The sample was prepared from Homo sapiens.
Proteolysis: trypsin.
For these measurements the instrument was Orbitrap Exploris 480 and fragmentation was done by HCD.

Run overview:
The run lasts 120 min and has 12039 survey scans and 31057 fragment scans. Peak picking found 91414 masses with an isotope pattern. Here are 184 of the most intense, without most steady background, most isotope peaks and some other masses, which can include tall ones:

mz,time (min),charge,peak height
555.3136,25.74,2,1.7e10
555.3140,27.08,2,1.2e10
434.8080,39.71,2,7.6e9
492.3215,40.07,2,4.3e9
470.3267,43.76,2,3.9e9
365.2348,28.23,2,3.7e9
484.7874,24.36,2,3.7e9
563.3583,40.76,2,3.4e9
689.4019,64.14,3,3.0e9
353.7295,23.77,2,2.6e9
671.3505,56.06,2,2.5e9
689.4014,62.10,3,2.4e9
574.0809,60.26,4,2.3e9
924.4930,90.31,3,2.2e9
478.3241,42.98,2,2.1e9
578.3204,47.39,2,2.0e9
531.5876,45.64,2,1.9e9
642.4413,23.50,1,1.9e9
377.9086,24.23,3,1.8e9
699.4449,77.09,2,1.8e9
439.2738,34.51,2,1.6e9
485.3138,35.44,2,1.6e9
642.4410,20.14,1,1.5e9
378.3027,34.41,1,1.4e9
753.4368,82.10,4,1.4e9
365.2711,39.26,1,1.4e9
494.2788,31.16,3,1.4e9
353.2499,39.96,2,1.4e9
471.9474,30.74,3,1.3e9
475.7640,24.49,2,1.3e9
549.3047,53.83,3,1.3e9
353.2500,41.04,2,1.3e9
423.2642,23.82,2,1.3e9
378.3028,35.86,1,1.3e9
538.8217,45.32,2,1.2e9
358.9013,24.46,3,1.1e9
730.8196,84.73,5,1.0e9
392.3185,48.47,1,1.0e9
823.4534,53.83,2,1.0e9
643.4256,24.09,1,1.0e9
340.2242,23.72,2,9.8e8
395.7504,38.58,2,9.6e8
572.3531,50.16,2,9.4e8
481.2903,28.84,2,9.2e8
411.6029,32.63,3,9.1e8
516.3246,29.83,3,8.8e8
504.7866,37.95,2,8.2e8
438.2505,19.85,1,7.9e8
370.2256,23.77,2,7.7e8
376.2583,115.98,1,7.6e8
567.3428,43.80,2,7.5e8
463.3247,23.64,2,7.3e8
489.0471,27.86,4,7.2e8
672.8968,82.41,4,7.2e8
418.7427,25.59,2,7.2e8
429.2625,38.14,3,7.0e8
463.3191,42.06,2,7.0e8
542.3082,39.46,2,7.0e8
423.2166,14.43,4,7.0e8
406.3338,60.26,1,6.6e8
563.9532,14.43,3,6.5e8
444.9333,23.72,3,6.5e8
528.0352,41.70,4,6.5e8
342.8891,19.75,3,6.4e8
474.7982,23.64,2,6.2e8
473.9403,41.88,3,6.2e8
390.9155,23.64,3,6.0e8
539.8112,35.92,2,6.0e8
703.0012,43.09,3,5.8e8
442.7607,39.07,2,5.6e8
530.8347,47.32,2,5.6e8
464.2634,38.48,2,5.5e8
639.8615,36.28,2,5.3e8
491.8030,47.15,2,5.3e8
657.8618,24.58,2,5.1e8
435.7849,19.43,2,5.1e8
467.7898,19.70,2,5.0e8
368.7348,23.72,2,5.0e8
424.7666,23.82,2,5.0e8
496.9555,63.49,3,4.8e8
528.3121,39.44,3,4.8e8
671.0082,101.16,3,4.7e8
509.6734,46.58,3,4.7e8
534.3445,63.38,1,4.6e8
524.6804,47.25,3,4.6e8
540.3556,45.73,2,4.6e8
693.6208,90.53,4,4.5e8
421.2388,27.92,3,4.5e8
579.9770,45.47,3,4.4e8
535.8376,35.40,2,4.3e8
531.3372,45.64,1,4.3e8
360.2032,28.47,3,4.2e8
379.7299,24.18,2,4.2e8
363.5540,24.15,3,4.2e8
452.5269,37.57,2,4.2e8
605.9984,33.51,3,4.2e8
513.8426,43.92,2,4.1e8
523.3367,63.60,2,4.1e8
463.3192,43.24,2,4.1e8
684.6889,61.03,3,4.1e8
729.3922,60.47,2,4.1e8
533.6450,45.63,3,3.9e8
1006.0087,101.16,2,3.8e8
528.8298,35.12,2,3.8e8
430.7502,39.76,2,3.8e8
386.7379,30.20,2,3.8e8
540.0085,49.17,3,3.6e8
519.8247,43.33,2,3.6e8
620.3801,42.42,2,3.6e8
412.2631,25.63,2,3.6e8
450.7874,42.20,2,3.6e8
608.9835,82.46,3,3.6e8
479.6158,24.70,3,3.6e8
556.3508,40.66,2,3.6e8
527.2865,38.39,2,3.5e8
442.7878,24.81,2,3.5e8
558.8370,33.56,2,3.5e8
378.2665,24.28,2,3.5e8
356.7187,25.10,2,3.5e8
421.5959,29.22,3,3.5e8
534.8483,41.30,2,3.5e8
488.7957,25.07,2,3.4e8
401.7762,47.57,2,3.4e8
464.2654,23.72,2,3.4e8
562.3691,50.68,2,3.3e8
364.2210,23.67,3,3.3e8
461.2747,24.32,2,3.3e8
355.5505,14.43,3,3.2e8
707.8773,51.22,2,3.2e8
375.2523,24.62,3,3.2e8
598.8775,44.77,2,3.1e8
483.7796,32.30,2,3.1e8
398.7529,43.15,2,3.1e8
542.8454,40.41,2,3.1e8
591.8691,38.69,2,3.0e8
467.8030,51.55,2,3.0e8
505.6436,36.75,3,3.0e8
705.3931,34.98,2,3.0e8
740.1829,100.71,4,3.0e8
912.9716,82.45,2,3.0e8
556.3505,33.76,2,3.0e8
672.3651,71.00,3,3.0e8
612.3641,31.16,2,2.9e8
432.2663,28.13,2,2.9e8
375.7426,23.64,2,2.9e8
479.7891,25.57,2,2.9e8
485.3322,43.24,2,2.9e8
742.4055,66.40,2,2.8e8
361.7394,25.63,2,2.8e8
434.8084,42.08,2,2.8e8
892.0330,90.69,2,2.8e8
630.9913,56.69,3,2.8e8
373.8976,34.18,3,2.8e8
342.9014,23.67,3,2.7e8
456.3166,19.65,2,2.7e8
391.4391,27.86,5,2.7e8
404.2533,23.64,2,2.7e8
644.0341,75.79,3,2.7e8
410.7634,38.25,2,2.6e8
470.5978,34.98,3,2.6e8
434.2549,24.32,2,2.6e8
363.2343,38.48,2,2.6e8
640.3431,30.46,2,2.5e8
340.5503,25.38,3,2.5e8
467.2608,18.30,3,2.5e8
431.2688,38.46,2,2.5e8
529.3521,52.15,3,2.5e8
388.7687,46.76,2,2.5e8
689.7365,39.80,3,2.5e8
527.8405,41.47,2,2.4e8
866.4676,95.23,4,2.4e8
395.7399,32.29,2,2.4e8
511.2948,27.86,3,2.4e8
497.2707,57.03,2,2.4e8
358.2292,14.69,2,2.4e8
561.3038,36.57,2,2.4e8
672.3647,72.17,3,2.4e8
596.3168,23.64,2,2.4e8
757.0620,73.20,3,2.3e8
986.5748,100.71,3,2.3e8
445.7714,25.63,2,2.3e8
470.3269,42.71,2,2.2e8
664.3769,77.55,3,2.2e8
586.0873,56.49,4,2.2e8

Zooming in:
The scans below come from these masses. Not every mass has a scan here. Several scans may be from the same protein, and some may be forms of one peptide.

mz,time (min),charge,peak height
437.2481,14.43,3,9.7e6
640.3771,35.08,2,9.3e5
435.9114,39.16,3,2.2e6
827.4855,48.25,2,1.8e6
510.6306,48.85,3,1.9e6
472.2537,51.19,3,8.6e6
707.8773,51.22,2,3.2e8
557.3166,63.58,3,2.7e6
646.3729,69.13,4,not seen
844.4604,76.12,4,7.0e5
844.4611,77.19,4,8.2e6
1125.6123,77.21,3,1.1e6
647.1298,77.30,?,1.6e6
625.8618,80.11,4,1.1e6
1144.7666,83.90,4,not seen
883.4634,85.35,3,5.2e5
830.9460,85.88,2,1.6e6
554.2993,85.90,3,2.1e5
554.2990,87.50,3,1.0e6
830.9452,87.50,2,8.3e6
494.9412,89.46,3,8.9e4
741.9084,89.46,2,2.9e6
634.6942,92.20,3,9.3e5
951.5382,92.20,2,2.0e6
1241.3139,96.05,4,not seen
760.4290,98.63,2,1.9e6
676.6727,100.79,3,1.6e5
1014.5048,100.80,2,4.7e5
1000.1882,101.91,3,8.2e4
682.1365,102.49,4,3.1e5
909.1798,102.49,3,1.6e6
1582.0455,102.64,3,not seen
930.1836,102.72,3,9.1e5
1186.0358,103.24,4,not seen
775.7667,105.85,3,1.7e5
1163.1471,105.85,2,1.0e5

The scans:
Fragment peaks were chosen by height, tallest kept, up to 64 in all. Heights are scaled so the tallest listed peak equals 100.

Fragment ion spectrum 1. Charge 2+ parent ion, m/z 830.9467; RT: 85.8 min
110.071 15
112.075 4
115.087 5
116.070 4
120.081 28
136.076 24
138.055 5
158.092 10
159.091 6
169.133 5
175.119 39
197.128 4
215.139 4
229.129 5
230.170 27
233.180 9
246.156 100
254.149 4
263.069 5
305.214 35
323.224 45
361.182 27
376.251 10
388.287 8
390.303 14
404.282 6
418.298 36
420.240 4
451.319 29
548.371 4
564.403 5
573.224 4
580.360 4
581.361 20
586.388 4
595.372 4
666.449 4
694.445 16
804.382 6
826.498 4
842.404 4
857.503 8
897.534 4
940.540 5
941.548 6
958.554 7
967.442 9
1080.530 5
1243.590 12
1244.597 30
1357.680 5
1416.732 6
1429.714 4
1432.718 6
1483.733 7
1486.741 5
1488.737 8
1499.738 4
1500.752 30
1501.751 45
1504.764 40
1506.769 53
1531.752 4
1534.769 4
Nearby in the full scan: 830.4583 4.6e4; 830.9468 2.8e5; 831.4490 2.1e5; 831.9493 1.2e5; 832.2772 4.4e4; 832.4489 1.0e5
Assigned peaks:
m/z 136.076: imm. Y
m/z 158.092: y1-NH3+
m/z 175.119: y1+
m/z 229.129: y2-NH3+
m/z 246.156: y2+
m/z 305.214: tag ion
m/z 361.182: y3+
m/z 390.303: a1+
m/z 418.298: b1+
m/z 573.224: y5-NH3+
m/z 581.361: b2+
m/z 666.449: a3+
m/z 694.445: b3+
m/z 804.382: y7+
m/z 857.503: b4+
m/z 940.540: b5-H2O+
m/z 941.548: b5-H2O+ isotope
m/z 958.554: b5+
m/z 967.442: y8+
m/z 1080.530: y9+
m/z 1243.590: y10+
Putative peptide: (tmtpro)-IYLYTLNDN(deam)AR (prob. 99%)
From: Fibronectin (FN1, P02751)

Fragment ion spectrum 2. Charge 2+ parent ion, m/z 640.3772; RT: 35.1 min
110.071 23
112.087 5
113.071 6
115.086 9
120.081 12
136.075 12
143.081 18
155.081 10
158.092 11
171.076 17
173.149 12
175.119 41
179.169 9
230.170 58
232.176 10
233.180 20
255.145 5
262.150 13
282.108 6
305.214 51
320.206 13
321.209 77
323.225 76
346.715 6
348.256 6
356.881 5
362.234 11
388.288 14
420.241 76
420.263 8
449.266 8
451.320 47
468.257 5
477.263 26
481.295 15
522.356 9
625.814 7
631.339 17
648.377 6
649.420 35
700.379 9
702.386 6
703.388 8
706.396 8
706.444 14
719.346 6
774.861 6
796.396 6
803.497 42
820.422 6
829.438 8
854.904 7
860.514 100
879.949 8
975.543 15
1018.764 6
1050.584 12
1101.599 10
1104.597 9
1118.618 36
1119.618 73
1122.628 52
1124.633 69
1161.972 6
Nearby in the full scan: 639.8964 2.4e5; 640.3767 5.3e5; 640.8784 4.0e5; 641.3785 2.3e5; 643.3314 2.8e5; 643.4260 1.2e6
Assigned peaks:
m/z 305.214: tag ion
m/z 420.241: b1+
m/z 449.266: a2+
m/z 451.320: y1+
m/z 477.263: b2+
m/z 631.339: b4+
m/z 649.420: y3+
m/z 706.444: y4+
m/z 803.497: y5+
m/z 829.438: b6+
m/z 860.514: y6+
Putative peptide: (tmtpro)-N(deam)GPGPTK(tmtpro) (prob. 99%)
From: Fibronectin (FN1, P02751)

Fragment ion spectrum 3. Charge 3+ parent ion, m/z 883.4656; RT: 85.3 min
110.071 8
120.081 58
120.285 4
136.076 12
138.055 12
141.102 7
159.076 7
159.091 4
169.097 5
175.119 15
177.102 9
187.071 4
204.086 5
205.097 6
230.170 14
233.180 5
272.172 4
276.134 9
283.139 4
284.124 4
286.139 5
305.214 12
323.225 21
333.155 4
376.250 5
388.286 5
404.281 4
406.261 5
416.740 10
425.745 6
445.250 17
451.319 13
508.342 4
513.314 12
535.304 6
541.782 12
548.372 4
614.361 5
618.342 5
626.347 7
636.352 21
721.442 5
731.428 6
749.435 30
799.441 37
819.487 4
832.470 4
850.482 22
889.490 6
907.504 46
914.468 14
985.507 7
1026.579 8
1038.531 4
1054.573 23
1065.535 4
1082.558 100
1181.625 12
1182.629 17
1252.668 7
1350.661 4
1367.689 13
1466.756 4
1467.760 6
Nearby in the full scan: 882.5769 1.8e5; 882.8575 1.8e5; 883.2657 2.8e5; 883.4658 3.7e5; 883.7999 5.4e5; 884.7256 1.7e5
Assigned peaks:
m/z 120.081: imm. F
m/z 141.102: int. PA-CO
m/z 159.076: int. TG
m/z 169.097: int. PA
m/z 175.119: y1+
m/z 177.102: int. GF-CO
m/z 187.071: int. DA
m/z 205.097: int. GF
m/z 276.134: int. FQ
m/z 284.124: int. PAN(deam)
m/z 286.139: int. VDA
m/z 305.214: tag ion
m/z 333.155: int. GFQ
m/z 406.261: b1+
m/z 513.314: y4+
m/z 535.304: b2+
m/z 541.782: y10++
m/z 614.361: y5+
m/z 618.342: b3-H2O+
m/z 636.352: b3+
m/z 721.442: a4+
m/z 731.428: b4-H2O+
m/z 749.435: b4+
m/z 799.441: y7+
m/z 832.470: b5-H2O+
m/z 850.482: b5+
m/z 889.490: b6-H2O+
m/z 907.504: b6+
m/z 914.468: y8+
m/z 985.507: y9+
m/z 1026.579: a7+
m/z 1054.573: b7+
m/z 1065.535: y10-NH3+
m/z 1082.558: y10+
m/z 1181.625: y11+
m/z 1182.629: b8+
m/z 1252.668: y12+
m/z 1350.661: y13-NH3+
m/z 1367.689: y13+
m/z 1466.756: y14+
m/z 1467.760: b11+
Putative peptide: (tmtpro)-TETITGFQVDAVPAN(deam)GQTPIQR (prob. 99%)
From: Fibronectin (FN1, P02751)

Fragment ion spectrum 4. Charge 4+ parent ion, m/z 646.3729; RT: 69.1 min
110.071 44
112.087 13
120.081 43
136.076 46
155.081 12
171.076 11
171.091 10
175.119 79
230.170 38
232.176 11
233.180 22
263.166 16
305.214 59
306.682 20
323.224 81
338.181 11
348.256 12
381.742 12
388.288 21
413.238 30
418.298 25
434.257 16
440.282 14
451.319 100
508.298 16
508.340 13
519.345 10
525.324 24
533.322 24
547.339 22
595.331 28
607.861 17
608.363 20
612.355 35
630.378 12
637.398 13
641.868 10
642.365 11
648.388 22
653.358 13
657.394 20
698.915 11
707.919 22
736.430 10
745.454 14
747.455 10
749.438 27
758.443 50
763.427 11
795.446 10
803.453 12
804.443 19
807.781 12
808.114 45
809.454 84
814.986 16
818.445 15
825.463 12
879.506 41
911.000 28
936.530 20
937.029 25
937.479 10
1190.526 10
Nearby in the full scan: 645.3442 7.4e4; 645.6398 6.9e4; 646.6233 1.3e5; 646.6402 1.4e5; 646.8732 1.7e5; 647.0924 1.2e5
Assigned peaks:
m/z 112.087: imm. R-NH3
m/z 175.119: y1+
m/z 263.166: y4++
m/z 305.214: tag ion
m/z 306.682: y5++
m/z 381.742: b4++
m/z 413.238: y7++
m/z 418.298: b1+
m/z 508.298: y4-NH3+
m/z 519.345: b2+
m/z 525.324: y4+
m/z 595.331: y5-NH3+
m/z 607.861: b9++
m/z 608.363: b9++ isotope
m/z 612.355: y5+
m/z 641.868: prec-H2O++++
m/z 648.388: b10-H2O++
m/z 657.394: b10++
m/z 698.915: b11-H2O++
m/z 707.919: b11++
m/z 745.454: b4-NH3+
m/z 749.438: b12-H2O++
m/z 758.443: b12++
m/z 803.453: b20+++
m/z 814.986: b13++
m/z 818.445: y15-NH3++
m/z 825.463: y7+
m/z 879.506: b14++
m/z 911.000: y17++
m/z 936.530: b15++
m/z 937.029: b15++ isotope
m/z 937.479: y8-NH3+
Putative peptide: (tmtpro)-LTSRPAQGVVTTLENVSPPRR (prob. 99%)
From: Fibronectin (FN1, P02751)

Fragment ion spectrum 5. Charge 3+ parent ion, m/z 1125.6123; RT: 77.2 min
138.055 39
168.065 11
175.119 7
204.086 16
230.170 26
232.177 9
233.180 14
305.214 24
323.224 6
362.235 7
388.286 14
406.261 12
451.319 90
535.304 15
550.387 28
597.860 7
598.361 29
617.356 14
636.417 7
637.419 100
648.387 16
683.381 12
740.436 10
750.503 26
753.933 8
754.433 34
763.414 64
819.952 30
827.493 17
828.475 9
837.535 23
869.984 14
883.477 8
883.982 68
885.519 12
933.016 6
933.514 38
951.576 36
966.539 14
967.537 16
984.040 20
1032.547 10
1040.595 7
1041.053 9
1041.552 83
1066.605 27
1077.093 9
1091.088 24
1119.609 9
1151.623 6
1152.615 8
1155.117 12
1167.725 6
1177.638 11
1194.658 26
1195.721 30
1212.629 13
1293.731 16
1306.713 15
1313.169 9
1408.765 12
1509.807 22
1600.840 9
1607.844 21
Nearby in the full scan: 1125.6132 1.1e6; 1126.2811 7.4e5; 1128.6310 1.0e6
Assigned peaks:
m/z 305.214: tag ion
m/z 406.261: b1+
m/z 451.319: y1+
m/z 535.304: b2+
m/z 550.387: y2+
m/z 598.361: b5++
m/z 637.419: y3+
m/z 648.387: b3+
m/z 750.503: y4+
m/z 754.433: b8++
m/z 763.414: b4+
m/z 819.952: b9++
m/z 837.535: y5+
m/z 883.982: b10++
m/z 933.514: b11++
m/z 951.576: y6+
m/z 984.040: b12++
m/z 1032.547: b13-H2O++
m/z 1041.552: b13++
m/z 1066.605: y7+
m/z 1091.088: b14++
m/z 1119.609: prec-H2O+++
m/z 1155.117: b15++
m/z 1167.725: a5+
m/z 1177.638: y8-NH3+
m/z 1194.658: y8+
m/z 1195.721: b5+
m/z 1212.629: b16++
m/z 1293.731: y9+
m/z 1306.713: y18++
m/z 1313.169: b18++
m/z 1408.765: y10+
m/z 1509.807: y11+
Putative peptide: (tmtpro)-TEIDK(tmtpro)PSQMQVTDVQDNSISVK(tmtpro) (prob. 99%)
From: Fibronectin (FN1, P02751)

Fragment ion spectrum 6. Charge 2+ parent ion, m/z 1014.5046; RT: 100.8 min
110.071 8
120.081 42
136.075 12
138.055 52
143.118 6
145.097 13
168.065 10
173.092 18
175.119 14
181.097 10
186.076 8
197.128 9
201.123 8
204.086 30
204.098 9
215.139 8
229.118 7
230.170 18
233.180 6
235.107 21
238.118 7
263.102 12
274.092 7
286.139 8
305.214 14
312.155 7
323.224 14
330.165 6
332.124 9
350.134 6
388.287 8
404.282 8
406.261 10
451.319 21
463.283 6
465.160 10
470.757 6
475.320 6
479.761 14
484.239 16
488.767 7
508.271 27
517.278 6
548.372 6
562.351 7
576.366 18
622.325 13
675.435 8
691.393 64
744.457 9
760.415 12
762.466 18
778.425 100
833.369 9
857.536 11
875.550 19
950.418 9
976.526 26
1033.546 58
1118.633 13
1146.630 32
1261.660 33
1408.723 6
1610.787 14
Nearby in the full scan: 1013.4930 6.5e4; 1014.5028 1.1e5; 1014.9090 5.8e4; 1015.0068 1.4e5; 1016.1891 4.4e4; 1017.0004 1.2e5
Assigned peaks:
m/z 120.081: imm. F
m/z 145.097: int. TA-CO
m/z 173.092: int. TA
m/z 197.128: int. IT-H2O
m/z 201.123: int. LD-CO
m/z 204.098: y2+
m/z 215.139: int. IT
m/z 229.118: int. LD
m/z 235.107: int. FS
m/z 263.102: int. DF
m/z 286.139: int. GLD
m/z 305.214: tag ion
m/z 312.155: int. DIT-H2O
m/z 330.165: int. DIT
m/z 332.124: int. DFS-H2O
m/z 350.134: int. DFS
m/z 406.261: b1+
m/z 463.283: b2+
m/z 465.160: int. DFSD
m/z 484.239: int. PTGID
m/z 548.372: a3+
m/z 576.366: b3+
m/z 691.393: b4+
m/z 760.415: b5-H2O+
m/z 778.425: b5+
m/z 976.526: b7+
m/z 1033.546: b8+
m/z 1118.633: a9+
m/z 1146.630: b9+
m/z 1261.660: b10+
m/z 1408.723: b11+
m/z 1610.787: b13+
Putative peptide: (tmtpro)-TGLDSPTGIDFSDITAN (prob. 99%)
From: Fibronectin (FN1, P02751)

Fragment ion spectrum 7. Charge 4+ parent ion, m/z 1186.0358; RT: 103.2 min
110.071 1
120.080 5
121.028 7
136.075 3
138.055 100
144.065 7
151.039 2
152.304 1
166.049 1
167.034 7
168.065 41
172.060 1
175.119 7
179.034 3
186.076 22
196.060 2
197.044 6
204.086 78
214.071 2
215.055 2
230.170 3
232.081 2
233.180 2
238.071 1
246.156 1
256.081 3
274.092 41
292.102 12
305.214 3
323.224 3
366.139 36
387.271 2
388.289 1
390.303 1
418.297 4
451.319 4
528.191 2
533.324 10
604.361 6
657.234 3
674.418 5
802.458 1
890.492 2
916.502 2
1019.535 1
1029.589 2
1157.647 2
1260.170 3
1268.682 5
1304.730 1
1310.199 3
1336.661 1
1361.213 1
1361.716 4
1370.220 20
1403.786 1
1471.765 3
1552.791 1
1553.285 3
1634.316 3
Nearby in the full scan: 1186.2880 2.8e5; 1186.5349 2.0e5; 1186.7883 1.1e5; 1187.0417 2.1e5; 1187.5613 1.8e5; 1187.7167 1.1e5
Assigned peaks:
m/z 120.080: imm. F
m/z 138.055: oxonium HexNAc fragment
m/z 144.065: oxonium HexNAc fragment
m/z 168.065: oxonium HexNAc-2H2O
m/z 175.119: y1+
m/z 186.076: oxonium HexNAc-H2O
m/z 204.086: oxonium HexNAc
m/z 274.092: oxonium NeuAc-H2O
m/z 292.102: oxonium NeuAc
m/z 305.214: tag ion
m/z 366.139: oxonium HexHexNAc
m/z 387.271: y3+
m/z 390.303: a1+
m/z 418.297: b1+
m/z 528.191: oxonium Hex2HexNAc
m/z 533.324: b2+
m/z 604.361: b3+
m/z 657.234: oxonium HexHexNAcNeuAc
m/z 674.418: y6+
m/z 802.458: b5+
m/z 890.492: y8+
m/z 916.502: b6+
m/z 1019.535: y9+
m/z 1029.589: b7+
m/z 1157.647: b8+
m/z 1268.682: Y0++
m/z 1370.220: Y1++
m/z 1403.786: b10+
m/z 1471.765: Y2++
m/z 1552.791: Y3++
m/z 1553.285: Y3++ isotope
Putative peptide: (tmtpro)-LDAPTNLQFVN(HexNAc4Hex5NeuAc2)ETDSTVLVR (prob. 90%)
From: Fibronectin (FN1, P02751)

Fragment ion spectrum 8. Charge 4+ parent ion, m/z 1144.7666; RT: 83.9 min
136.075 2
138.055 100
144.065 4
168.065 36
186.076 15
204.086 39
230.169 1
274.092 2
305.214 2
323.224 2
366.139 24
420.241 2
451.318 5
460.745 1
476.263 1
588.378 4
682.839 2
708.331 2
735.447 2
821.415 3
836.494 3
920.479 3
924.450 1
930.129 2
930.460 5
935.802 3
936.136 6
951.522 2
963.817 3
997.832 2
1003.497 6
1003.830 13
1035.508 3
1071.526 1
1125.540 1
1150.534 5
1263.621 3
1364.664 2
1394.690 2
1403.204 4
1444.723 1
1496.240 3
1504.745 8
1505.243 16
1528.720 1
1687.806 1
Assigned peaks:
m/z 136.075: imm. Y
m/z 138.055: oxonium HexNAc fragment
m/z 144.065: oxonium HexNAc fragment
m/z 168.065: oxonium HexNAc-2H2O
m/z 186.076: oxonium HexNAc-H2O
m/z 204.086: oxonium HexNAc
m/z 305.214: tag ion
m/z 366.139: oxonium HexHexNAc
m/z 420.241: b1+
m/z 451.318: y1+
m/z 476.263: y5++
m/z 588.378: y2+
m/z 708.331: b3+
m/z 735.447: y3+
m/z 821.415: b4+
m/z 836.494: y4+
m/z 920.479: b5+
m/z 935.802: Y0+++
m/z 936.136: Y0+++ isotope
m/z 951.522: y5+
m/z 1003.497: Y1+++
m/z 1003.830: Y1+++ isotope
m/z 1035.508: b6+
m/z 1150.534: b7+
m/z 1263.621: b8+
m/z 1364.664: b9+
m/z 1403.204: Y0++
m/z 1504.745: Y1++
m/z 1505.243: Y1++ isotope
Putative peptide: (tmtpro)-DQC(cam)IVDDITYNVNDTFHK(tmtpro) plus an N-glycan near 1769 Da; its composition is open, taking the precursor as the M+2 isotope peak (prob. 90%)
From: Fibronectin (FN1, P02751)

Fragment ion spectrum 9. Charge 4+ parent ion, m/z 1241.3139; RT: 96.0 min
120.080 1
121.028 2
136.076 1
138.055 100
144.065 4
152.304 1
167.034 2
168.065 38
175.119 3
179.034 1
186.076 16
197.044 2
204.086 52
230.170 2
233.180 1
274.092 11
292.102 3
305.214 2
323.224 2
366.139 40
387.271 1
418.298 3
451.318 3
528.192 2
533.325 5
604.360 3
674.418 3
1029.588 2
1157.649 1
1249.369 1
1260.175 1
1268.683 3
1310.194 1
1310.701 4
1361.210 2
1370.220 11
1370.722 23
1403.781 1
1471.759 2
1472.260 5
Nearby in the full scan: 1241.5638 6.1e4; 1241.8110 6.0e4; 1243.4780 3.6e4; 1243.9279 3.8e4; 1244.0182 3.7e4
Assigned peaks:
m/z 120.080: imm. F
m/z 138.055: oxonium HexNAc fragment
m/z 144.065: oxonium HexNAc fragment
m/z 168.065: oxonium HexNAc-2H2O
m/z 175.119: y1+
m/z 186.076: oxonium HexNAc-H2O
m/z 204.086: oxonium HexNAc
m/z 305.214: tag ion
m/z 366.139: oxonium HexHexNAc
m/z 387.271: y3+
m/z 418.298: b1+
m/z 528.192: oxonium Hex2HexNAc
m/z 533.325: b2+
m/z 604.360: b3+
m/z 674.418: y6+
m/z 1029.588: b7+
m/z 1157.649: b8+
m/z 1268.683: Y0++
m/z 1370.220: Y1++
m/z 1370.722: Y1++ isotope
m/z 1403.781: b10+
m/z 1471.759: Y2++
m/z 1472.260: Y2++ isotope
Putative peptide: (tmtpro)-LDAPTNLQFVNETDSTVLVR plus an N-glycan near 2426 Da; its composition is open (prob. 90%)
From: Fibronectin (FN1, P02751)

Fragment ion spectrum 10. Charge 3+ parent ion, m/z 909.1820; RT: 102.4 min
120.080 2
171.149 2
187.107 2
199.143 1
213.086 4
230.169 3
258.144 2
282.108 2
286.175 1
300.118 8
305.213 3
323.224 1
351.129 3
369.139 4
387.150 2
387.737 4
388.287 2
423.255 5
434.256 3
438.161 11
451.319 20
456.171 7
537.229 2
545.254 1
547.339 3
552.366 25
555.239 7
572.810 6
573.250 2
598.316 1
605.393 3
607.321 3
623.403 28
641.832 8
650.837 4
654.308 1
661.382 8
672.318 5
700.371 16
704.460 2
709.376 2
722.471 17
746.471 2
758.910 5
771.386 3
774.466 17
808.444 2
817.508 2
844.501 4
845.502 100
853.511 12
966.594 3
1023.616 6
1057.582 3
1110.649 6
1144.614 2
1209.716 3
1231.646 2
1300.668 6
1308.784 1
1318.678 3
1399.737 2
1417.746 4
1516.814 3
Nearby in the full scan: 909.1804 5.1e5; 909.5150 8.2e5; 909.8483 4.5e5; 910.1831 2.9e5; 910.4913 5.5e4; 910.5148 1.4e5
Assigned peaks:
m/z 171.149: int. VV-CO
m/z 187.107: int. SV
m/z 199.143: int. VV
m/z 213.086: int. PD
m/z 258.144: int. SGL
m/z 282.108: int. PDS-H2O
m/z 286.175: int. SVV
m/z 300.118: int. PDS
m/z 305.213: tag ion
m/z 387.150: int. PDSS
m/z 434.256: b1+
m/z 451.319: y1+
m/z 547.339: b2+
m/z 552.366: y2+
m/z 573.250: int. PDSSSV
m/z 605.393: y3-H2O+
m/z 623.403: y3+
m/z 661.382: b3+
m/z 704.460: y4-H2O+
m/z 722.471: y4+
m/z 746.471: a4+
m/z 774.466: b4+
m/z 817.508: a5+
m/z 845.502: b5+
m/z 853.511: y5+
m/z 966.594: y6+
m/z 1023.616: y7+
m/z 1057.582: b7+
m/z 1110.649: y8+
m/z 1144.614: b8+
m/z 1209.716: y9+
m/z 1231.646: b9+
m/z 1300.668: b10-H2O+
m/z 1308.784: y10+
m/z 1318.678: b10+
m/z 1399.737: b11-H2O+
m/z 1417.746: b11+
m/z 1516.814: b12+
Putative peptide: (tmtpro)-EINLAPDSSSVVVSGLMVATK(tmtpro) (prob. 99%)
From: Fibronectin (FN1, P02751)

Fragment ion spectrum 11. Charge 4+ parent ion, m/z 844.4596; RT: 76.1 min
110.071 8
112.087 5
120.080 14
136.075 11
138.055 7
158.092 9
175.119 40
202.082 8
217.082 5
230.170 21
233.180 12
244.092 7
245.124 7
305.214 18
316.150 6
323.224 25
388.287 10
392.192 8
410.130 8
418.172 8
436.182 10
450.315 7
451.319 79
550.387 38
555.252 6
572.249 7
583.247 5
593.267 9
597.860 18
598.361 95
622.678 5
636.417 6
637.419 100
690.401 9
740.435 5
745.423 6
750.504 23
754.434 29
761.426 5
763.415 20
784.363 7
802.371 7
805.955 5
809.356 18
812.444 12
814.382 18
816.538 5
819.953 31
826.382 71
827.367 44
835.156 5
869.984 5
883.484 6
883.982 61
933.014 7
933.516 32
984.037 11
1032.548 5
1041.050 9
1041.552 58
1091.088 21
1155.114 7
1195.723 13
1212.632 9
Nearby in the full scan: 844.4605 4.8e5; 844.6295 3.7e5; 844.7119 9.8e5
The same neutral mass as scan 5, at another charge. Shared peaks include that scan's b13++, b14++, b15++, b16++, y1+, y2+, y3+ and y4+.
Assigned peaks:
m/z 202.082: int. NS
m/z 217.082: int. TD
m/z 244.092: int. QD
m/z 305.214: tag ion
m/z 316.150: int. VTD
m/z 451.319: y1+
m/z 550.387: y2+
m/z 572.249: int. PSQMQ
m/z 598.361: b5++
m/z 637.419: y3+
m/z 690.401: b7++
m/z 745.423: b8-H2O++
m/z 750.504: y4+
m/z 754.434: b8++
m/z 763.415: b4+
m/z 819.953: b9++
m/z 883.982: b10++
m/z 933.516: b11++
m/z 984.037: b12++
m/z 1032.548: b13-H2O++
m/z 1041.552: b13++
m/z 1091.088: b14++
m/z 1155.114: b15++
m/z 1195.723: b5+
m/z 1212.632: b16++
Putative peptide: (tmtpro)-TEIDK(tmtpro)PSQMQVTDVQDNSISVK(tmtpro) (prob. 99%)
From: Fibronectin (FN1, P02751)

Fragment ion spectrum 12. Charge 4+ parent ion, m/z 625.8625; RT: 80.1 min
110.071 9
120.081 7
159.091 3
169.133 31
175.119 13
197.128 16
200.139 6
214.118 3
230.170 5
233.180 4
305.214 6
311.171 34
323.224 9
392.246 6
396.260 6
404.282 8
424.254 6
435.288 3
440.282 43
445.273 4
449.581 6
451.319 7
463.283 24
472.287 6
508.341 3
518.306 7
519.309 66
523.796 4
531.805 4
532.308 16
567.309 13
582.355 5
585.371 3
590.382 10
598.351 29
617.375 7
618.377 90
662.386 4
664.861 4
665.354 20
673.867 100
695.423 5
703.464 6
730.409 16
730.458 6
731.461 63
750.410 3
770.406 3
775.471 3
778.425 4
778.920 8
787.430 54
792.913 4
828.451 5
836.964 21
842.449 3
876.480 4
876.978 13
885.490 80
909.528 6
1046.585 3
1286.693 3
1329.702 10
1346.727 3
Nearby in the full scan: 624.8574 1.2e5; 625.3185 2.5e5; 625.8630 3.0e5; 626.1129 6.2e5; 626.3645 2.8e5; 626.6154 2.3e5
Assigned peaks:
m/z 110.071: imm. H
m/z 169.133: int. PV-CO
m/z 175.119: y1+
m/z 197.128: int. PV
m/z 214.118: int. VN
m/z 305.214: tag ion
m/z 311.171: int. PVN
m/z 404.282: b1+
m/z 424.254: int. IPVN
m/z 449.581: y12+++
m/z 472.287: y4+
m/z 519.309: b2+
m/z 523.796: y9-NH3++
m/z 532.308: y9++
m/z 585.371: y5+
m/z 590.382: a3+
m/z 618.377: b3+
m/z 664.861: y12-H2O++
m/z 665.354: y12-NH3++
m/z 673.867: y12++
m/z 703.464: a4+
m/z 730.409: y13++
m/z 731.461: b4+
m/z 778.425: y14-H2O++
m/z 778.920: y14-NH3++
m/z 787.430: y14++
m/z 828.451: y15-NH3++
m/z 836.964: y15++
m/z 876.480: y16-H2O++
m/z 876.978: y16-NH3++
m/z 885.490: y16++
m/z 909.528: y8-NH3+
m/z 1046.585: y9-NH3+
m/z 1329.702: y12-NH3+
m/z 1346.727: y12+
Putative peptide: (tmtpro)-VDVIPVNLPGEHGQRLPISR (prob. 99%)
From: Fibronectin (FN1, P02751)

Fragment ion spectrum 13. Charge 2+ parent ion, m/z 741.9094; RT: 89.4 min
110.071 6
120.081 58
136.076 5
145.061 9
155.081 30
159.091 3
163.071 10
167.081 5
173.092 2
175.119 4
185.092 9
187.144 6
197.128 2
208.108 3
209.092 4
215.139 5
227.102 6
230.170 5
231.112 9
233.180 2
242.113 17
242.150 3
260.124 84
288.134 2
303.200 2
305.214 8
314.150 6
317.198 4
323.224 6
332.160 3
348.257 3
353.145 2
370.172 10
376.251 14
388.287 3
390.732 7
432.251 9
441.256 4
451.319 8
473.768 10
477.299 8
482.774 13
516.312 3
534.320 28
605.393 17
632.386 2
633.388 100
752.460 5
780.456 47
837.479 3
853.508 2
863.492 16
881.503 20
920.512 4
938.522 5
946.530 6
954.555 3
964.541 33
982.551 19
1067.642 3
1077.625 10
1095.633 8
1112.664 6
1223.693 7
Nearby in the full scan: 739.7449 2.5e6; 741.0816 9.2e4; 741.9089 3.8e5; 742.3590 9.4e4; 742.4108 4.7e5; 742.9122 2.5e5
Assigned peaks:
m/z 120.081: imm. F
m/z 145.061: y2-H2O+
m/z 155.081: int. PG
m/z 163.071: y2+
m/z 187.144: int. TL-CO
m/z 197.128: int. TL-H2O
m/z 215.139: int. TL
m/z 242.113: y3-H2O+
m/z 242.150: int. LQ
m/z 260.124: y3+
m/z 305.214: tag ion
m/z 348.257: a1+
m/z 370.172: y4-H2O+
m/z 376.251: b1+
m/z 477.299: b2+
m/z 516.312: b3-H2O+
m/z 534.320: b3+
m/z 605.393: a4+
m/z 633.388: b4+
m/z 752.460: a5+
m/z 780.456: b5+
m/z 853.508: a6+
m/z 863.492: b6-H2O+
m/z 881.503: b6+
m/z 954.555: a7+
m/z 964.541: b7-H2O+
m/z 982.551: b7+
m/z 1067.642: a8+
m/z 1077.625: b8-H2O+
m/z 1095.633: b8+
m/z 1223.693: b9+
Putative peptide: (tmtpro)-ATGVFTTLQPGS (prob. 99%)
From: Fibronectin (FN1, P02751)

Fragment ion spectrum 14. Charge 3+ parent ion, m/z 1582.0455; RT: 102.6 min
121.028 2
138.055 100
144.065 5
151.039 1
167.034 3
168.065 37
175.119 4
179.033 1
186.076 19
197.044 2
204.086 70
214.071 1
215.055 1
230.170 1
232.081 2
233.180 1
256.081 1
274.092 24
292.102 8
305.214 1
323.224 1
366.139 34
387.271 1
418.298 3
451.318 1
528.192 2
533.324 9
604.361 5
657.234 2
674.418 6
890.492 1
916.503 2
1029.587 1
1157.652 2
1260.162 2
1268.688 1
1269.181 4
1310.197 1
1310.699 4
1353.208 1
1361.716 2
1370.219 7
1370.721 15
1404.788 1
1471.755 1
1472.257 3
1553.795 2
Assigned peaks:
m/z 138.055: oxonium HexNAc fragment
m/z 144.065: oxonium HexNAc fragment
m/z 168.065: oxonium HexNAc-2H2O
m/z 175.119: y1+
m/z 186.076: oxonium HexNAc-H2O
m/z 204.086: oxonium HexNAc
m/z 274.092: oxonium NeuAc-H2O
m/z 292.102: oxonium NeuAc
m/z 305.214: tag ion
m/z 366.139: oxonium HexHexNAc
m/z 387.271: y3+
m/z 418.298: b1+
m/z 528.192: oxonium Hex2HexNAc
m/z 533.324: b2+
m/z 604.361: b3+
m/z 657.234: oxonium HexHexNAcNeuAc
m/z 674.418: y6+
m/z 890.492: y8+
m/z 916.503: b6+
m/z 1029.587: b7+
m/z 1157.652: b8+
m/z 1268.688: Y0++
m/z 1269.181: Y0++ isotope
m/z 1370.219: Y1++
m/z 1370.721: Y1++ isotope
m/z 1471.755: Y2++
m/z 1472.257: Y2++ isotope
Putative peptide: (tmtpro)-LDAPTNLQFVNETDSTVLVR carrying about 2206 Da of N-glycan of unsettled composition, taking the precursor as the M+2 isotope peak (prob. 90%)
From: Fibronectin (FN1, P02751)

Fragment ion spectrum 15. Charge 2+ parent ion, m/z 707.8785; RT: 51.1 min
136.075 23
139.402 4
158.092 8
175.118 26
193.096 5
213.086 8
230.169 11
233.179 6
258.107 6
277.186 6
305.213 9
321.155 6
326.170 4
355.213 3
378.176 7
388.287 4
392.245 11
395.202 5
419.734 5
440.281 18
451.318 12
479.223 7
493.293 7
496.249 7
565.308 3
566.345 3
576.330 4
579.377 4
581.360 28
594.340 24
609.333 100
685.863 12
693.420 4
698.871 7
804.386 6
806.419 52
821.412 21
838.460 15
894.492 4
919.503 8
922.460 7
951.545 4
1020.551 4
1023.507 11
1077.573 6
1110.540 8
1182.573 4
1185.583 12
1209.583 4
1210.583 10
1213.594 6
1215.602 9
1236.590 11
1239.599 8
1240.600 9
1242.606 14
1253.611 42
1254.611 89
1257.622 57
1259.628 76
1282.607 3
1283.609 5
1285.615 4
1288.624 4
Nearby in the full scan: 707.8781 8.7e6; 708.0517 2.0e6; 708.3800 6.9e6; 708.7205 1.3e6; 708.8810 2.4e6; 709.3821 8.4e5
Assigned peaks:
m/z 136.075: imm. Y
m/z 158.092: y1-NH3+
m/z 175.118: y1+
m/z 305.213: tag ion
m/z 321.155: y2-NH3+
m/z 326.170: int. PDI
m/z 378.176: y3-NH3+
m/z 392.245: b1+
m/z 395.202: y3+
m/z 479.223: y4-NH3+
m/z 493.293: b2+
m/z 496.249: y4+
m/z 566.345: a3+
m/z 576.330: b3-H2O+
m/z 594.340: b3+
m/z 609.333: y5+
m/z 698.871: prec-H2O++
m/z 804.386: y7-NH3+
m/z 806.419: b5+
m/z 821.412: y7+
m/z 919.503: b6+
m/z 922.460: y8+
m/z 1020.551: b7+
m/z 1023.507: y9+
m/z 1077.573: b8+
Putative peptide: (tmtpro)-STTPDITGYR (prob. 99%)
From: Fibronectin (FN1, P02751)

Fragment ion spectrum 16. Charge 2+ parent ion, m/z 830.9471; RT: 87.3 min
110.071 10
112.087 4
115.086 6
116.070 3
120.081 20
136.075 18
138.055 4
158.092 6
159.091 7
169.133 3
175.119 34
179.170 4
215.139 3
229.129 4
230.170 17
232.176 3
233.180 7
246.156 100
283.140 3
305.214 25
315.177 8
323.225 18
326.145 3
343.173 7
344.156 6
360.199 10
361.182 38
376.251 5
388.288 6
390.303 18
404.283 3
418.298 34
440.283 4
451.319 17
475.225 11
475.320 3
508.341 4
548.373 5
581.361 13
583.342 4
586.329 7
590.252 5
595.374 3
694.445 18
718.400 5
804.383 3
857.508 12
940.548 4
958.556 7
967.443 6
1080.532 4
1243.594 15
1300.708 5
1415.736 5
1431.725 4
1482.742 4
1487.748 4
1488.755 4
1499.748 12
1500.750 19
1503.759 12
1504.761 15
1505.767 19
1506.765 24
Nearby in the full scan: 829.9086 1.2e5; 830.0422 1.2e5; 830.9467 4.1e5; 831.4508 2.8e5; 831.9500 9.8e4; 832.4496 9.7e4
The same precursor as scan 1, but 2 min later. Recurring here: scan 1's b5+, y1+, y2+, y3+, y7+, y8+, y9+ and y10+.
Assigned peaks:
m/z 112.087: imm. R-NH3
m/z 136.075: imm. Y
m/z 158.092: y1-NH3+
m/z 175.119: y1+
m/z 215.139: int. TL
m/z 229.129: y2-NH3+
m/z 246.156: y2+
m/z 305.214: tag ion
m/z 343.173: y3-H2O+
m/z 344.156: y3-NH3+
m/z 361.182: y3+
m/z 390.303: a1+
m/z 418.298: b1+
m/z 475.225: y8-H2O++
m/z 581.361: b2+
m/z 590.252: y5+
m/z 694.445: b3+
m/z 804.383: y7+
m/z 857.508: b4+
m/z 940.548: b5-H2O+
m/z 958.556: b5+
m/z 967.443: y8+
m/z 1080.532: y9+
m/z 1243.594: y10+
m/z 1300.708: b8+
m/z 1415.736: b9+
Putative peptide: (tmtpro)-IYLYTLNDN(deam)AR (prob. 99%)
From: Fibronectin (FN1, P02751)

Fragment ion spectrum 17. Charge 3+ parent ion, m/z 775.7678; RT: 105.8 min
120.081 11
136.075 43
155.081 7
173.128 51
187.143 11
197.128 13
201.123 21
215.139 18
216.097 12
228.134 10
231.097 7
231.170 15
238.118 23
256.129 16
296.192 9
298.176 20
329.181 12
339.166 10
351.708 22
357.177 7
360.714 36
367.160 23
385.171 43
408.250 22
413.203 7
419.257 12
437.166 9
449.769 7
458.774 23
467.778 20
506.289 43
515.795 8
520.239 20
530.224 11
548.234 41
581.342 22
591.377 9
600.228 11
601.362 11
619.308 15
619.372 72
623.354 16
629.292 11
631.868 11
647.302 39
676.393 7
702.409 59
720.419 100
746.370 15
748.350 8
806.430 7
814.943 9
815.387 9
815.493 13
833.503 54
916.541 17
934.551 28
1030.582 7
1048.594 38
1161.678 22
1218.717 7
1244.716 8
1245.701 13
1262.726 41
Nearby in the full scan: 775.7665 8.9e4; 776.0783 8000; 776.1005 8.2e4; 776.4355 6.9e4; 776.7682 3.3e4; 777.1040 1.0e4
Assigned peaks:
m/z 136.075: imm. Y
m/z 155.081: int. PG
m/z 173.128: int. SI-CO
m/z 187.143: int. IT-CO
m/z 197.128: int. IT-H2O
m/z 201.123: int. SI
m/z 215.139: int. IT
m/z 216.097: int. TN
m/z 228.134: int. NL
m/z 231.097: int. TE
m/z 231.170: y2+
m/z 238.118: int. TPG-H2O
m/z 256.129: int. TPG
m/z 329.181: int. LTN
m/z 357.177: int. TPGT
m/z 385.171: int. PGTE
m/z 419.257: b1+
m/z 506.289: b2+
m/z 548.234: int. PGTEY
m/z 591.377: a3+
m/z 601.362: b3-H2O+
m/z 619.372: b3+
m/z 647.302: int. PGTEYV
m/z 702.409: b4-H2O+
m/z 720.419: b4+
m/z 815.493: b5-H2O+
m/z 833.503: b5+
m/z 916.541: b6-H2O+
m/z 934.551: b6+
m/z 1030.582: b7-H2O+
m/z 1048.594: b7+
m/z 1161.678: b8+
m/z 1244.716: b9-H2O+
m/z 1245.701: b9-NH3+
m/z 1262.726: b9+
Putative peptide: (tmtpro)-NSITLTNLTPGTEYVVSIV (prob. 99%)
From: Fibronectin (FN1, P02751)

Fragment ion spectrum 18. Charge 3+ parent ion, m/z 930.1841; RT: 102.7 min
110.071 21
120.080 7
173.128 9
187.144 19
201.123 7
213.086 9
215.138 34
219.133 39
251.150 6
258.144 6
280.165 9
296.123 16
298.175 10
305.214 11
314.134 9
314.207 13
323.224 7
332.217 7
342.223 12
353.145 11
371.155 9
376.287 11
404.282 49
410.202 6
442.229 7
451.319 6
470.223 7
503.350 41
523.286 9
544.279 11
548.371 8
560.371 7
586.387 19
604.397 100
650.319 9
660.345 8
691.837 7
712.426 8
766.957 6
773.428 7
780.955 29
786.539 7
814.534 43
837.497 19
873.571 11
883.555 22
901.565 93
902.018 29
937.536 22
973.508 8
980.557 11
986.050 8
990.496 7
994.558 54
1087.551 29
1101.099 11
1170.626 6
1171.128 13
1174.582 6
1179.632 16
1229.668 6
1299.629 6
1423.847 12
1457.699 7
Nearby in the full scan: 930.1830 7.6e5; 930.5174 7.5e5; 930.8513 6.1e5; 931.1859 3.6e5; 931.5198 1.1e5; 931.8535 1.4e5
Assigned peaks:
m/z 110.071: imm. H
m/z 187.144: int. LT-CO
m/z 201.123: y2-H2O+
m/z 213.086: int. PD
m/z 215.138: int. LT
m/z 219.133: y2+
m/z 251.150: int. LH
m/z 258.144: int. TGV
m/z 280.165: int. VTP-H2O
m/z 296.123: int. PDT-H2O
m/z 298.175: int. VTP
m/z 305.214: tag ion
m/z 314.134: int. PDT
m/z 314.207: y3-H2O+
m/z 332.217: y3+
m/z 371.155: int. PDTG
m/z 376.287: a1+
m/z 404.282: b1+
m/z 410.202: int. PPTN
m/z 470.223: int. PDTGV
m/z 503.350: b2+
m/z 523.286: int. PPTNL
m/z 586.387: b3-H2O+
m/z 604.397: b3+
m/z 660.345: int. PPTNLH
m/z 780.955: b12++
m/z 786.539: a5+
m/z 814.534: b5+
m/z 837.497: b13++
m/z 873.571: a6+
m/z 883.555: b6-H2O+
m/z 901.565: b6+
m/z 902.018: b14++
m/z 937.536: b15++
m/z 986.050: b16-NH3++
m/z 994.558: b16++
m/z 1170.626: b20-H2O++
m/z 1171.128: b20-NH3++
m/z 1179.632: b20++
m/z 1423.847: b11+
Putative peptide: (tmtpro)-VVTPLSPPTNLHLEANPDTGVLTV (prob. 99%)
From: Fibronectin (FN1, P02751)

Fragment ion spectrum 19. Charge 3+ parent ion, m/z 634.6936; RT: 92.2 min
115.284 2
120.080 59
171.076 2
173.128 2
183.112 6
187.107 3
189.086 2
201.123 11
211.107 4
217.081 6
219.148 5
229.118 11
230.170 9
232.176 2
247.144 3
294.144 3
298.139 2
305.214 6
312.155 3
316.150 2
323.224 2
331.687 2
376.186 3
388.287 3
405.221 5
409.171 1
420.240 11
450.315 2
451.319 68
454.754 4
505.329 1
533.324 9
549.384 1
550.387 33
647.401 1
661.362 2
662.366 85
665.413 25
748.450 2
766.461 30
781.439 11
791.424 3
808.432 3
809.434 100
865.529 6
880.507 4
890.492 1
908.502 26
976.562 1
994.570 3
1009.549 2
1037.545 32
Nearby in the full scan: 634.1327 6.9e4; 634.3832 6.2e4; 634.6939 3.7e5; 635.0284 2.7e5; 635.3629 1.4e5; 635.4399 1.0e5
Assigned peaks:
m/z 120.080: imm. F
m/z 173.128: int. VT-CO
m/z 183.112: int. VT-H2O
m/z 189.086: int. TD-CO
m/z 201.123: int. VT
m/z 211.107: int. VE-H2O
m/z 217.081: int. TD
m/z 219.148: int. FV-CO
m/z 229.118: int. VE
m/z 247.144: int. FV
m/z 298.139: int. VTD-H2O
m/z 305.214: tag ion
m/z 316.150: int. VTD
m/z 376.186: int. Q(deam)FV
m/z 420.240: b1+
m/z 451.319: y1+
m/z 505.329: a2+
m/z 533.324: b2+
m/z 550.387: y2+
m/z 647.401: y3-H2O+
m/z 662.366: b3+
m/z 665.413: y3+
m/z 748.450: y4-H2O+
m/z 766.461: y4+
m/z 781.439: a4+
m/z 791.424: b4-H2O+
m/z 809.434: b4+
m/z 865.529: y5+
m/z 880.507: a5+
m/z 890.492: b5-H2O+
m/z 908.502: b5+
m/z 976.562: y6-H2O+
m/z 994.570: y6+
m/z 1009.549: a6+
m/z 1037.545: b6+
Putative peptide: (tmtpro)-DLQ(deam)FVEVTDVK(tmtpro) (prob. 99%)
From: Fibronectin (FN1, P02751)

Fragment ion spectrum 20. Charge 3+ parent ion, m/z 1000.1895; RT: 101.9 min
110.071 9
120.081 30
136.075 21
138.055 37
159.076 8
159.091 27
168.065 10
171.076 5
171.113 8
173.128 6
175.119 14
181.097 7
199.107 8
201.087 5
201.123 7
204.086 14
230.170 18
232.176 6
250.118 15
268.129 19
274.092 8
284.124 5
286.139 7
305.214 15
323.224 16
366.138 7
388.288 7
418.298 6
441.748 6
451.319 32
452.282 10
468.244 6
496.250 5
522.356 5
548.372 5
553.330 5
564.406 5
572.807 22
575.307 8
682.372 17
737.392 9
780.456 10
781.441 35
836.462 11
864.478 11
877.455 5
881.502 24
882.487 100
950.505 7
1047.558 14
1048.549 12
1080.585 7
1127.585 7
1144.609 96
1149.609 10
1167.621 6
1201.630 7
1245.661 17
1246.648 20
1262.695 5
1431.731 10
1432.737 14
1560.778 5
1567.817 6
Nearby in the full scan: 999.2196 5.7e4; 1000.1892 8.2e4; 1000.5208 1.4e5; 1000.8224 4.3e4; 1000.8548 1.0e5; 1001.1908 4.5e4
Assigned peaks:
m/z 120.081: imm. F
m/z 136.075: imm. Y
m/z 159.076: int. SA
m/z 159.091: imm. W
m/z 171.113: int. TP-CO
m/z 173.128: int. VT-CO
m/z 175.119: y1+
m/z 181.097: int. TP-H2O
m/z 199.107: int. TP
m/z 201.087: int. AQ(deam)
m/z 201.123: int. VT
m/z 268.129: int. PTS-H2O
m/z 286.139: int. PTS
m/z 305.214: tag ion
m/z 452.282: b1+
m/z 496.250: y4+
m/z 553.330: b2+
m/z 572.807: y10++
m/z 682.372: b3+
m/z 737.392: y6+
m/z 781.441: b4+
m/z 836.462: y7+
m/z 864.478: b5-H2O+
m/z 882.487: b5+
m/z 950.505: y8+
m/z 1047.558: y9+
m/z 1080.585: b7+
m/z 1127.585: y10-NH3+
m/z 1144.609: y10+
m/z 1149.609: b8-H2O+
m/z 1167.621: b8+
m/z 1245.661: y11+
m/z 1262.695: b9-H2O+
m/z 1431.731: y12+
m/z 1432.737: y12+ isotope
m/z 1560.778: y13+
m/z 1567.817: b12+
Putative peptide: (tmtpro)-FTQ(deam)VTPTSLSAQ(deam)WTPPNVQLTGYR (prob. 85%); else (tmtpro)-FTQ(deam)VTPTSLSAQWTPPNVQLTGYR isolated at M+1 (prob. 10%)
The extra dalton could be deamidation or an isotope peak.
From: Fibronectin (FN1, P02751)

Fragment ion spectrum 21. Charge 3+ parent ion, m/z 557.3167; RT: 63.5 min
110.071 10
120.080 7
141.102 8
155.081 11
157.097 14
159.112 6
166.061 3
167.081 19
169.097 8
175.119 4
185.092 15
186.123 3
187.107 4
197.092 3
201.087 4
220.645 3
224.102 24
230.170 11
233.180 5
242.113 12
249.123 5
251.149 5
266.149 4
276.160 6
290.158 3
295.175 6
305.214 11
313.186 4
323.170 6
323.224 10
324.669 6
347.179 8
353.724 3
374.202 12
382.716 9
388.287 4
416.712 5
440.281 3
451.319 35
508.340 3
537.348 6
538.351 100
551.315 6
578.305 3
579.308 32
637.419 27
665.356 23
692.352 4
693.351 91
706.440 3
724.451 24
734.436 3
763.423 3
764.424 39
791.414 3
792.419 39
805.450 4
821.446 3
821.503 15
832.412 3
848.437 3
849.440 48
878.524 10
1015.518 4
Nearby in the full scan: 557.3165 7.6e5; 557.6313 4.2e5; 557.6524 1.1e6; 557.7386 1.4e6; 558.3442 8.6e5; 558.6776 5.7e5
Assigned peaks:
m/z 155.081: int. GP
m/z 157.097: int. VG
m/z 159.112: int. SV-CO
m/z 167.081: int. PS-H2O
m/z 169.097: int. SV-H2O
m/z 185.092: int. PS
m/z 187.107: int. SV
m/z 224.102: int. GPS-H2O
m/z 242.113: int. GPS
m/z 305.214: tag ion
m/z 353.724: y4-H2O++
m/z 451.319: y1+
m/z 538.351: y2+
m/z 551.315: prec-H2O+++
m/z 579.308: b2+
m/z 637.419: y3+
m/z 665.356: a3+
m/z 693.351: b3+
m/z 706.440: y4-H2O+
m/z 724.451: y4+
m/z 764.424: a4+
m/z 792.419: b4+
m/z 821.446: a5+
m/z 821.503: y5+
m/z 832.412: b5-NH3+
m/z 849.440: b5+
m/z 878.524: y6+
m/z 1015.518: b7-H2O+
Putative peptide: (tmtpro)-Q(-nh3)YNVGPSVSK(tmtpro) (prob. 70%)
From: Fibronectin (FN1, P02751), if the peptide is right

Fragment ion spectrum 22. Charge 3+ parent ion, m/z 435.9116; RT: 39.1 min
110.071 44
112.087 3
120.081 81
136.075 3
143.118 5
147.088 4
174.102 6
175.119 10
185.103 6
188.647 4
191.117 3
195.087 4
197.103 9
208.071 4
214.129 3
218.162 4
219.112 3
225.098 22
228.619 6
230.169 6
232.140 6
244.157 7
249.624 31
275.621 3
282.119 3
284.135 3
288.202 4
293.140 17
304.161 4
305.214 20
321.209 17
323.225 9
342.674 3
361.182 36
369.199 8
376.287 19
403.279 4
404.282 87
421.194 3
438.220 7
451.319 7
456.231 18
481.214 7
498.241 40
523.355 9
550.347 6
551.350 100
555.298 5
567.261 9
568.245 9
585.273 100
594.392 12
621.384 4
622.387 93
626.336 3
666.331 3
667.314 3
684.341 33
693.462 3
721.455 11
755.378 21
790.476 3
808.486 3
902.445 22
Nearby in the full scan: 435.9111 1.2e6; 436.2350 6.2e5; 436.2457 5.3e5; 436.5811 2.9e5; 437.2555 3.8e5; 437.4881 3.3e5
Assigned peaks:
m/z 110.071: imm. H
m/z 112.087: imm. R-NH3
m/z 120.081: imm. F
m/z 191.117: int. FA-CO
m/z 195.087: int. HG
m/z 197.103: int. SH-CO
m/z 214.129: int. GR
m/z 219.112: int. FA
m/z 225.098: int. SH
m/z 249.624: y4++
m/z 282.119: int. SHG
m/z 284.135: y5-H2O++
m/z 293.140: y5++
m/z 304.161: y2+
m/z 305.214: tag ion
m/z 342.674: y6++
m/z 361.182: y3+
m/z 376.287: a1+
m/z 404.282: b1+
m/z 438.220: int. SHGR
m/z 481.214: y4-NH3+
m/z 498.241: y4+
m/z 523.355: a2+
m/z 551.350: b2+
m/z 567.261: y5-H2O+
m/z 568.245: y5-NH3+
m/z 585.273: y5+
m/z 594.392: a3+
m/z 622.387: b3+
m/z 666.331: y6-H2O+
m/z 667.314: y6-NH3+
m/z 684.341: y6+
m/z 693.462: a4+
m/z 721.455: b4+
m/z 755.378: y7+
m/z 790.476: b5-H2O+
m/z 808.486: b5+
m/z 902.445: y8+
Putative peptide: (tmtpro)-VFAVSHGRE (prob. 99%)
From: Fibronectin (FN1, P02751)

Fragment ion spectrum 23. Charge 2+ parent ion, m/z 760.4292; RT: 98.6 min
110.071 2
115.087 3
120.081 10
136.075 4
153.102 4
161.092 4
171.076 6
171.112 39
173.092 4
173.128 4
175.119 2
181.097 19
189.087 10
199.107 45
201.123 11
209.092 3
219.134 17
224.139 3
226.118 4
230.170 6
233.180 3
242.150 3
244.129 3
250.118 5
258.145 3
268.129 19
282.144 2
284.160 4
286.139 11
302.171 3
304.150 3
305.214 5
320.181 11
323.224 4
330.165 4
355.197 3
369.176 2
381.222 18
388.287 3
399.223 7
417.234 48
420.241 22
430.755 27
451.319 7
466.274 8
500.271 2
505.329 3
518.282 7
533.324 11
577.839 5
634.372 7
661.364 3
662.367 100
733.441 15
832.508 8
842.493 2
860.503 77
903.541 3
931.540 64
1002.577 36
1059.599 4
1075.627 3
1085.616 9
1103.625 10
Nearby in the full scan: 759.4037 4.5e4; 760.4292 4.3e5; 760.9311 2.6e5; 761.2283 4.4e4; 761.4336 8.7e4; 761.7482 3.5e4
Assigned peaks:
m/z 161.092: int. TS-CO
m/z 171.076: int. TS-H2O
m/z 171.112: int. VA
m/z 173.092: int. AT
m/z 181.097: int. TP-H2O
m/z 189.087: int. TS
m/z 199.107: int. TP
m/z 201.123: y2-H2O+
m/z 219.134: y2+
m/z 226.118: int. AAT-H2O
m/z 242.150: int. VAA
m/z 244.129: int. AAT
m/z 268.129: int. PTS-H2O
m/z 286.139: int. PTS
m/z 302.171: y3-H2O+
m/z 305.214: tag ion
m/z 320.181: y3+
m/z 399.223: y4-H2O+
m/z 417.234: y4+
m/z 420.241: b1+
m/z 500.271: y5-H2O+
m/z 505.329: a2+
m/z 518.282: y5+
m/z 533.324: b2+
m/z 634.372: a3+
m/z 662.367: b3+
m/z 832.508: a5+
m/z 842.493: b5-H2O+
m/z 860.503: b5+
m/z 903.541: a6+
m/z 931.540: b6+
m/z 1002.577: b7+
m/z 1075.627: a8+
m/z 1085.616: b8-H2O+
m/z 1103.625: b8+
Putative peptide: (tmtpro)-DLEVVAATPTSL (prob. 99%)
From: Fibronectin (FN1, P02751)

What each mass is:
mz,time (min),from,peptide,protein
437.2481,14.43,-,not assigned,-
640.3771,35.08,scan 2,(tmtpro)-N(deam)GPGPTK(tmtpro),FN1
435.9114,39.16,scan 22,(tmtpro)-VFAVSHGRE,FN1
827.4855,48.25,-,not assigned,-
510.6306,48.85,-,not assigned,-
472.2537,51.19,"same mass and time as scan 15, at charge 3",(tmtpro)-STTPDITGYR,FN1
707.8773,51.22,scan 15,(tmtpro)-STTPDITGYR,FN1
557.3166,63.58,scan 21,(tmtpro)-Q(-nh3)YNVGPSVSK(tmtpro) (uncertain),"FN1, if the peptide is right"
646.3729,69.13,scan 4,(tmtpro)-LTSRPAQGVVTTLENVSPPRR,FN1
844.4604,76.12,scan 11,(tmtpro)-TEIDK(tmtpro)PSQMQVTDVQDNSISVK(tmtpro),FN1
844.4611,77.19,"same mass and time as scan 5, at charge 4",(tmtpro)-TEIDK(tmtpro)PSQMQVTDVQDNSISVK(tmtpro),FN1
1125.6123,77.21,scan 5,(tmtpro)-TEIDK(tmtpro)PSQMQVTDVQDNSISVK(tmtpro),FN1
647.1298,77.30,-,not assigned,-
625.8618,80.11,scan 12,(tmtpro)-VDVIPVNLPGEHGQRLPISR,FN1
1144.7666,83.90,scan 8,"(tmtpro)-DQC(cam)IVDDITYNVNDTFHK(tmtpro) plus an N-glycan near 1769 Da; its composition is open, taking the precursor as the M+2 isotope peak",FN1
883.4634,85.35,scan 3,(tmtpro)-TETITGFQVDAVPAN(deam)GQTPIQR,FN1
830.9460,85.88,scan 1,(tmtpro)-IYLYTLNDN(deam)AR,FN1
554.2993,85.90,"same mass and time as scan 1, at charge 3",(tmtpro)-IYLYTLNDN(deam)AR,FN1
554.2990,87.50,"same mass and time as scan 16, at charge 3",(tmtpro)-IYLYTLNDN(deam)AR,FN1
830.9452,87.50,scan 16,(tmtpro)-IYLYTLNDN(deam)AR,FN1
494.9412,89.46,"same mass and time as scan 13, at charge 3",(tmtpro)-ATGVFTTLQPGS,FN1
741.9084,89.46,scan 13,(tmtpro)-ATGVFTTLQPGS,FN1
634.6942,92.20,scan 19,(tmtpro)-DLQ(deam)FVEVTDVK(tmtpro),FN1
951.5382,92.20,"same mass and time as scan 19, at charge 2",(tmtpro)-DLQ(deam)FVEVTDVK(tmtpro),FN1
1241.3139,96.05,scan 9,"(tmtpro)-LDAPTNLQFVNETDSTVLVR with an N-glycan of about 2426 Da, composition not settled",FN1
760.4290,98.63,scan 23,(tmtpro)-DLEVVAATPTSL,FN1
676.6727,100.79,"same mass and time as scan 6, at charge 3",(tmtpro)-TGLDSPTGIDFSDITAN,FN1
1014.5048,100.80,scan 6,(tmtpro)-TGLDSPTGIDFSDITAN,FN1
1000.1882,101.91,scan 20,(tmtpro)-FTQ(deam)VTPTSLSAQ(deam)WTPPNVQLTGYR,FN1
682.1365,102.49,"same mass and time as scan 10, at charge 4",(tmtpro)-EINLAPDSSSVVVSGLMVATK(tmtpro),FN1
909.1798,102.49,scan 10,(tmtpro)-EINLAPDSSSVVVSGLMVATK(tmtpro),FN1
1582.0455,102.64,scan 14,"(tmtpro)-LDAPTNLQFVNETDSTVLVR with an N-glycan of about 2206 Da, composition not settled, taking the precursor as the M+2 isotope peak",FN1
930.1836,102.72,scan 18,(tmtpro)-VVTPLSPPTNLHLEANPDTGVLTV,FN1
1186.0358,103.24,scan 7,(tmtpro)-LDAPTNLQFVN(HexNAc4Hex5NeuAc2)ETDSTVLVR,FN1
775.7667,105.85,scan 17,(tmtpro)-NSITLTNLTPGTEYVVSIV,FN1
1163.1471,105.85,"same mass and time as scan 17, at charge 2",(tmtpro)-NSITLTNLTPGTEYVVSIV,FN1

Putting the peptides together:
- Scans 1, 2, 3, 4, 5, 6, 7, 8, 9, 10, 11, 12, 13, 14, 15, 16, 17, 18, 19, 20, 22 and 23: 18 peptides of Fibronectin (FN1, P02751). These scans cover residues 516-533, 912-922, 939-958, 977-985, 997-1016, 1078-1089, 1170-1193, 1198-1207, 1447-1463, 1502-1520, 1544-1555, 1631-1652, 1671-1677, 1821-1844, 1858-1878, 1890-1910, 1929-1950 and 1972-1982 of its 2477 residues. Scan 21 may belong here too.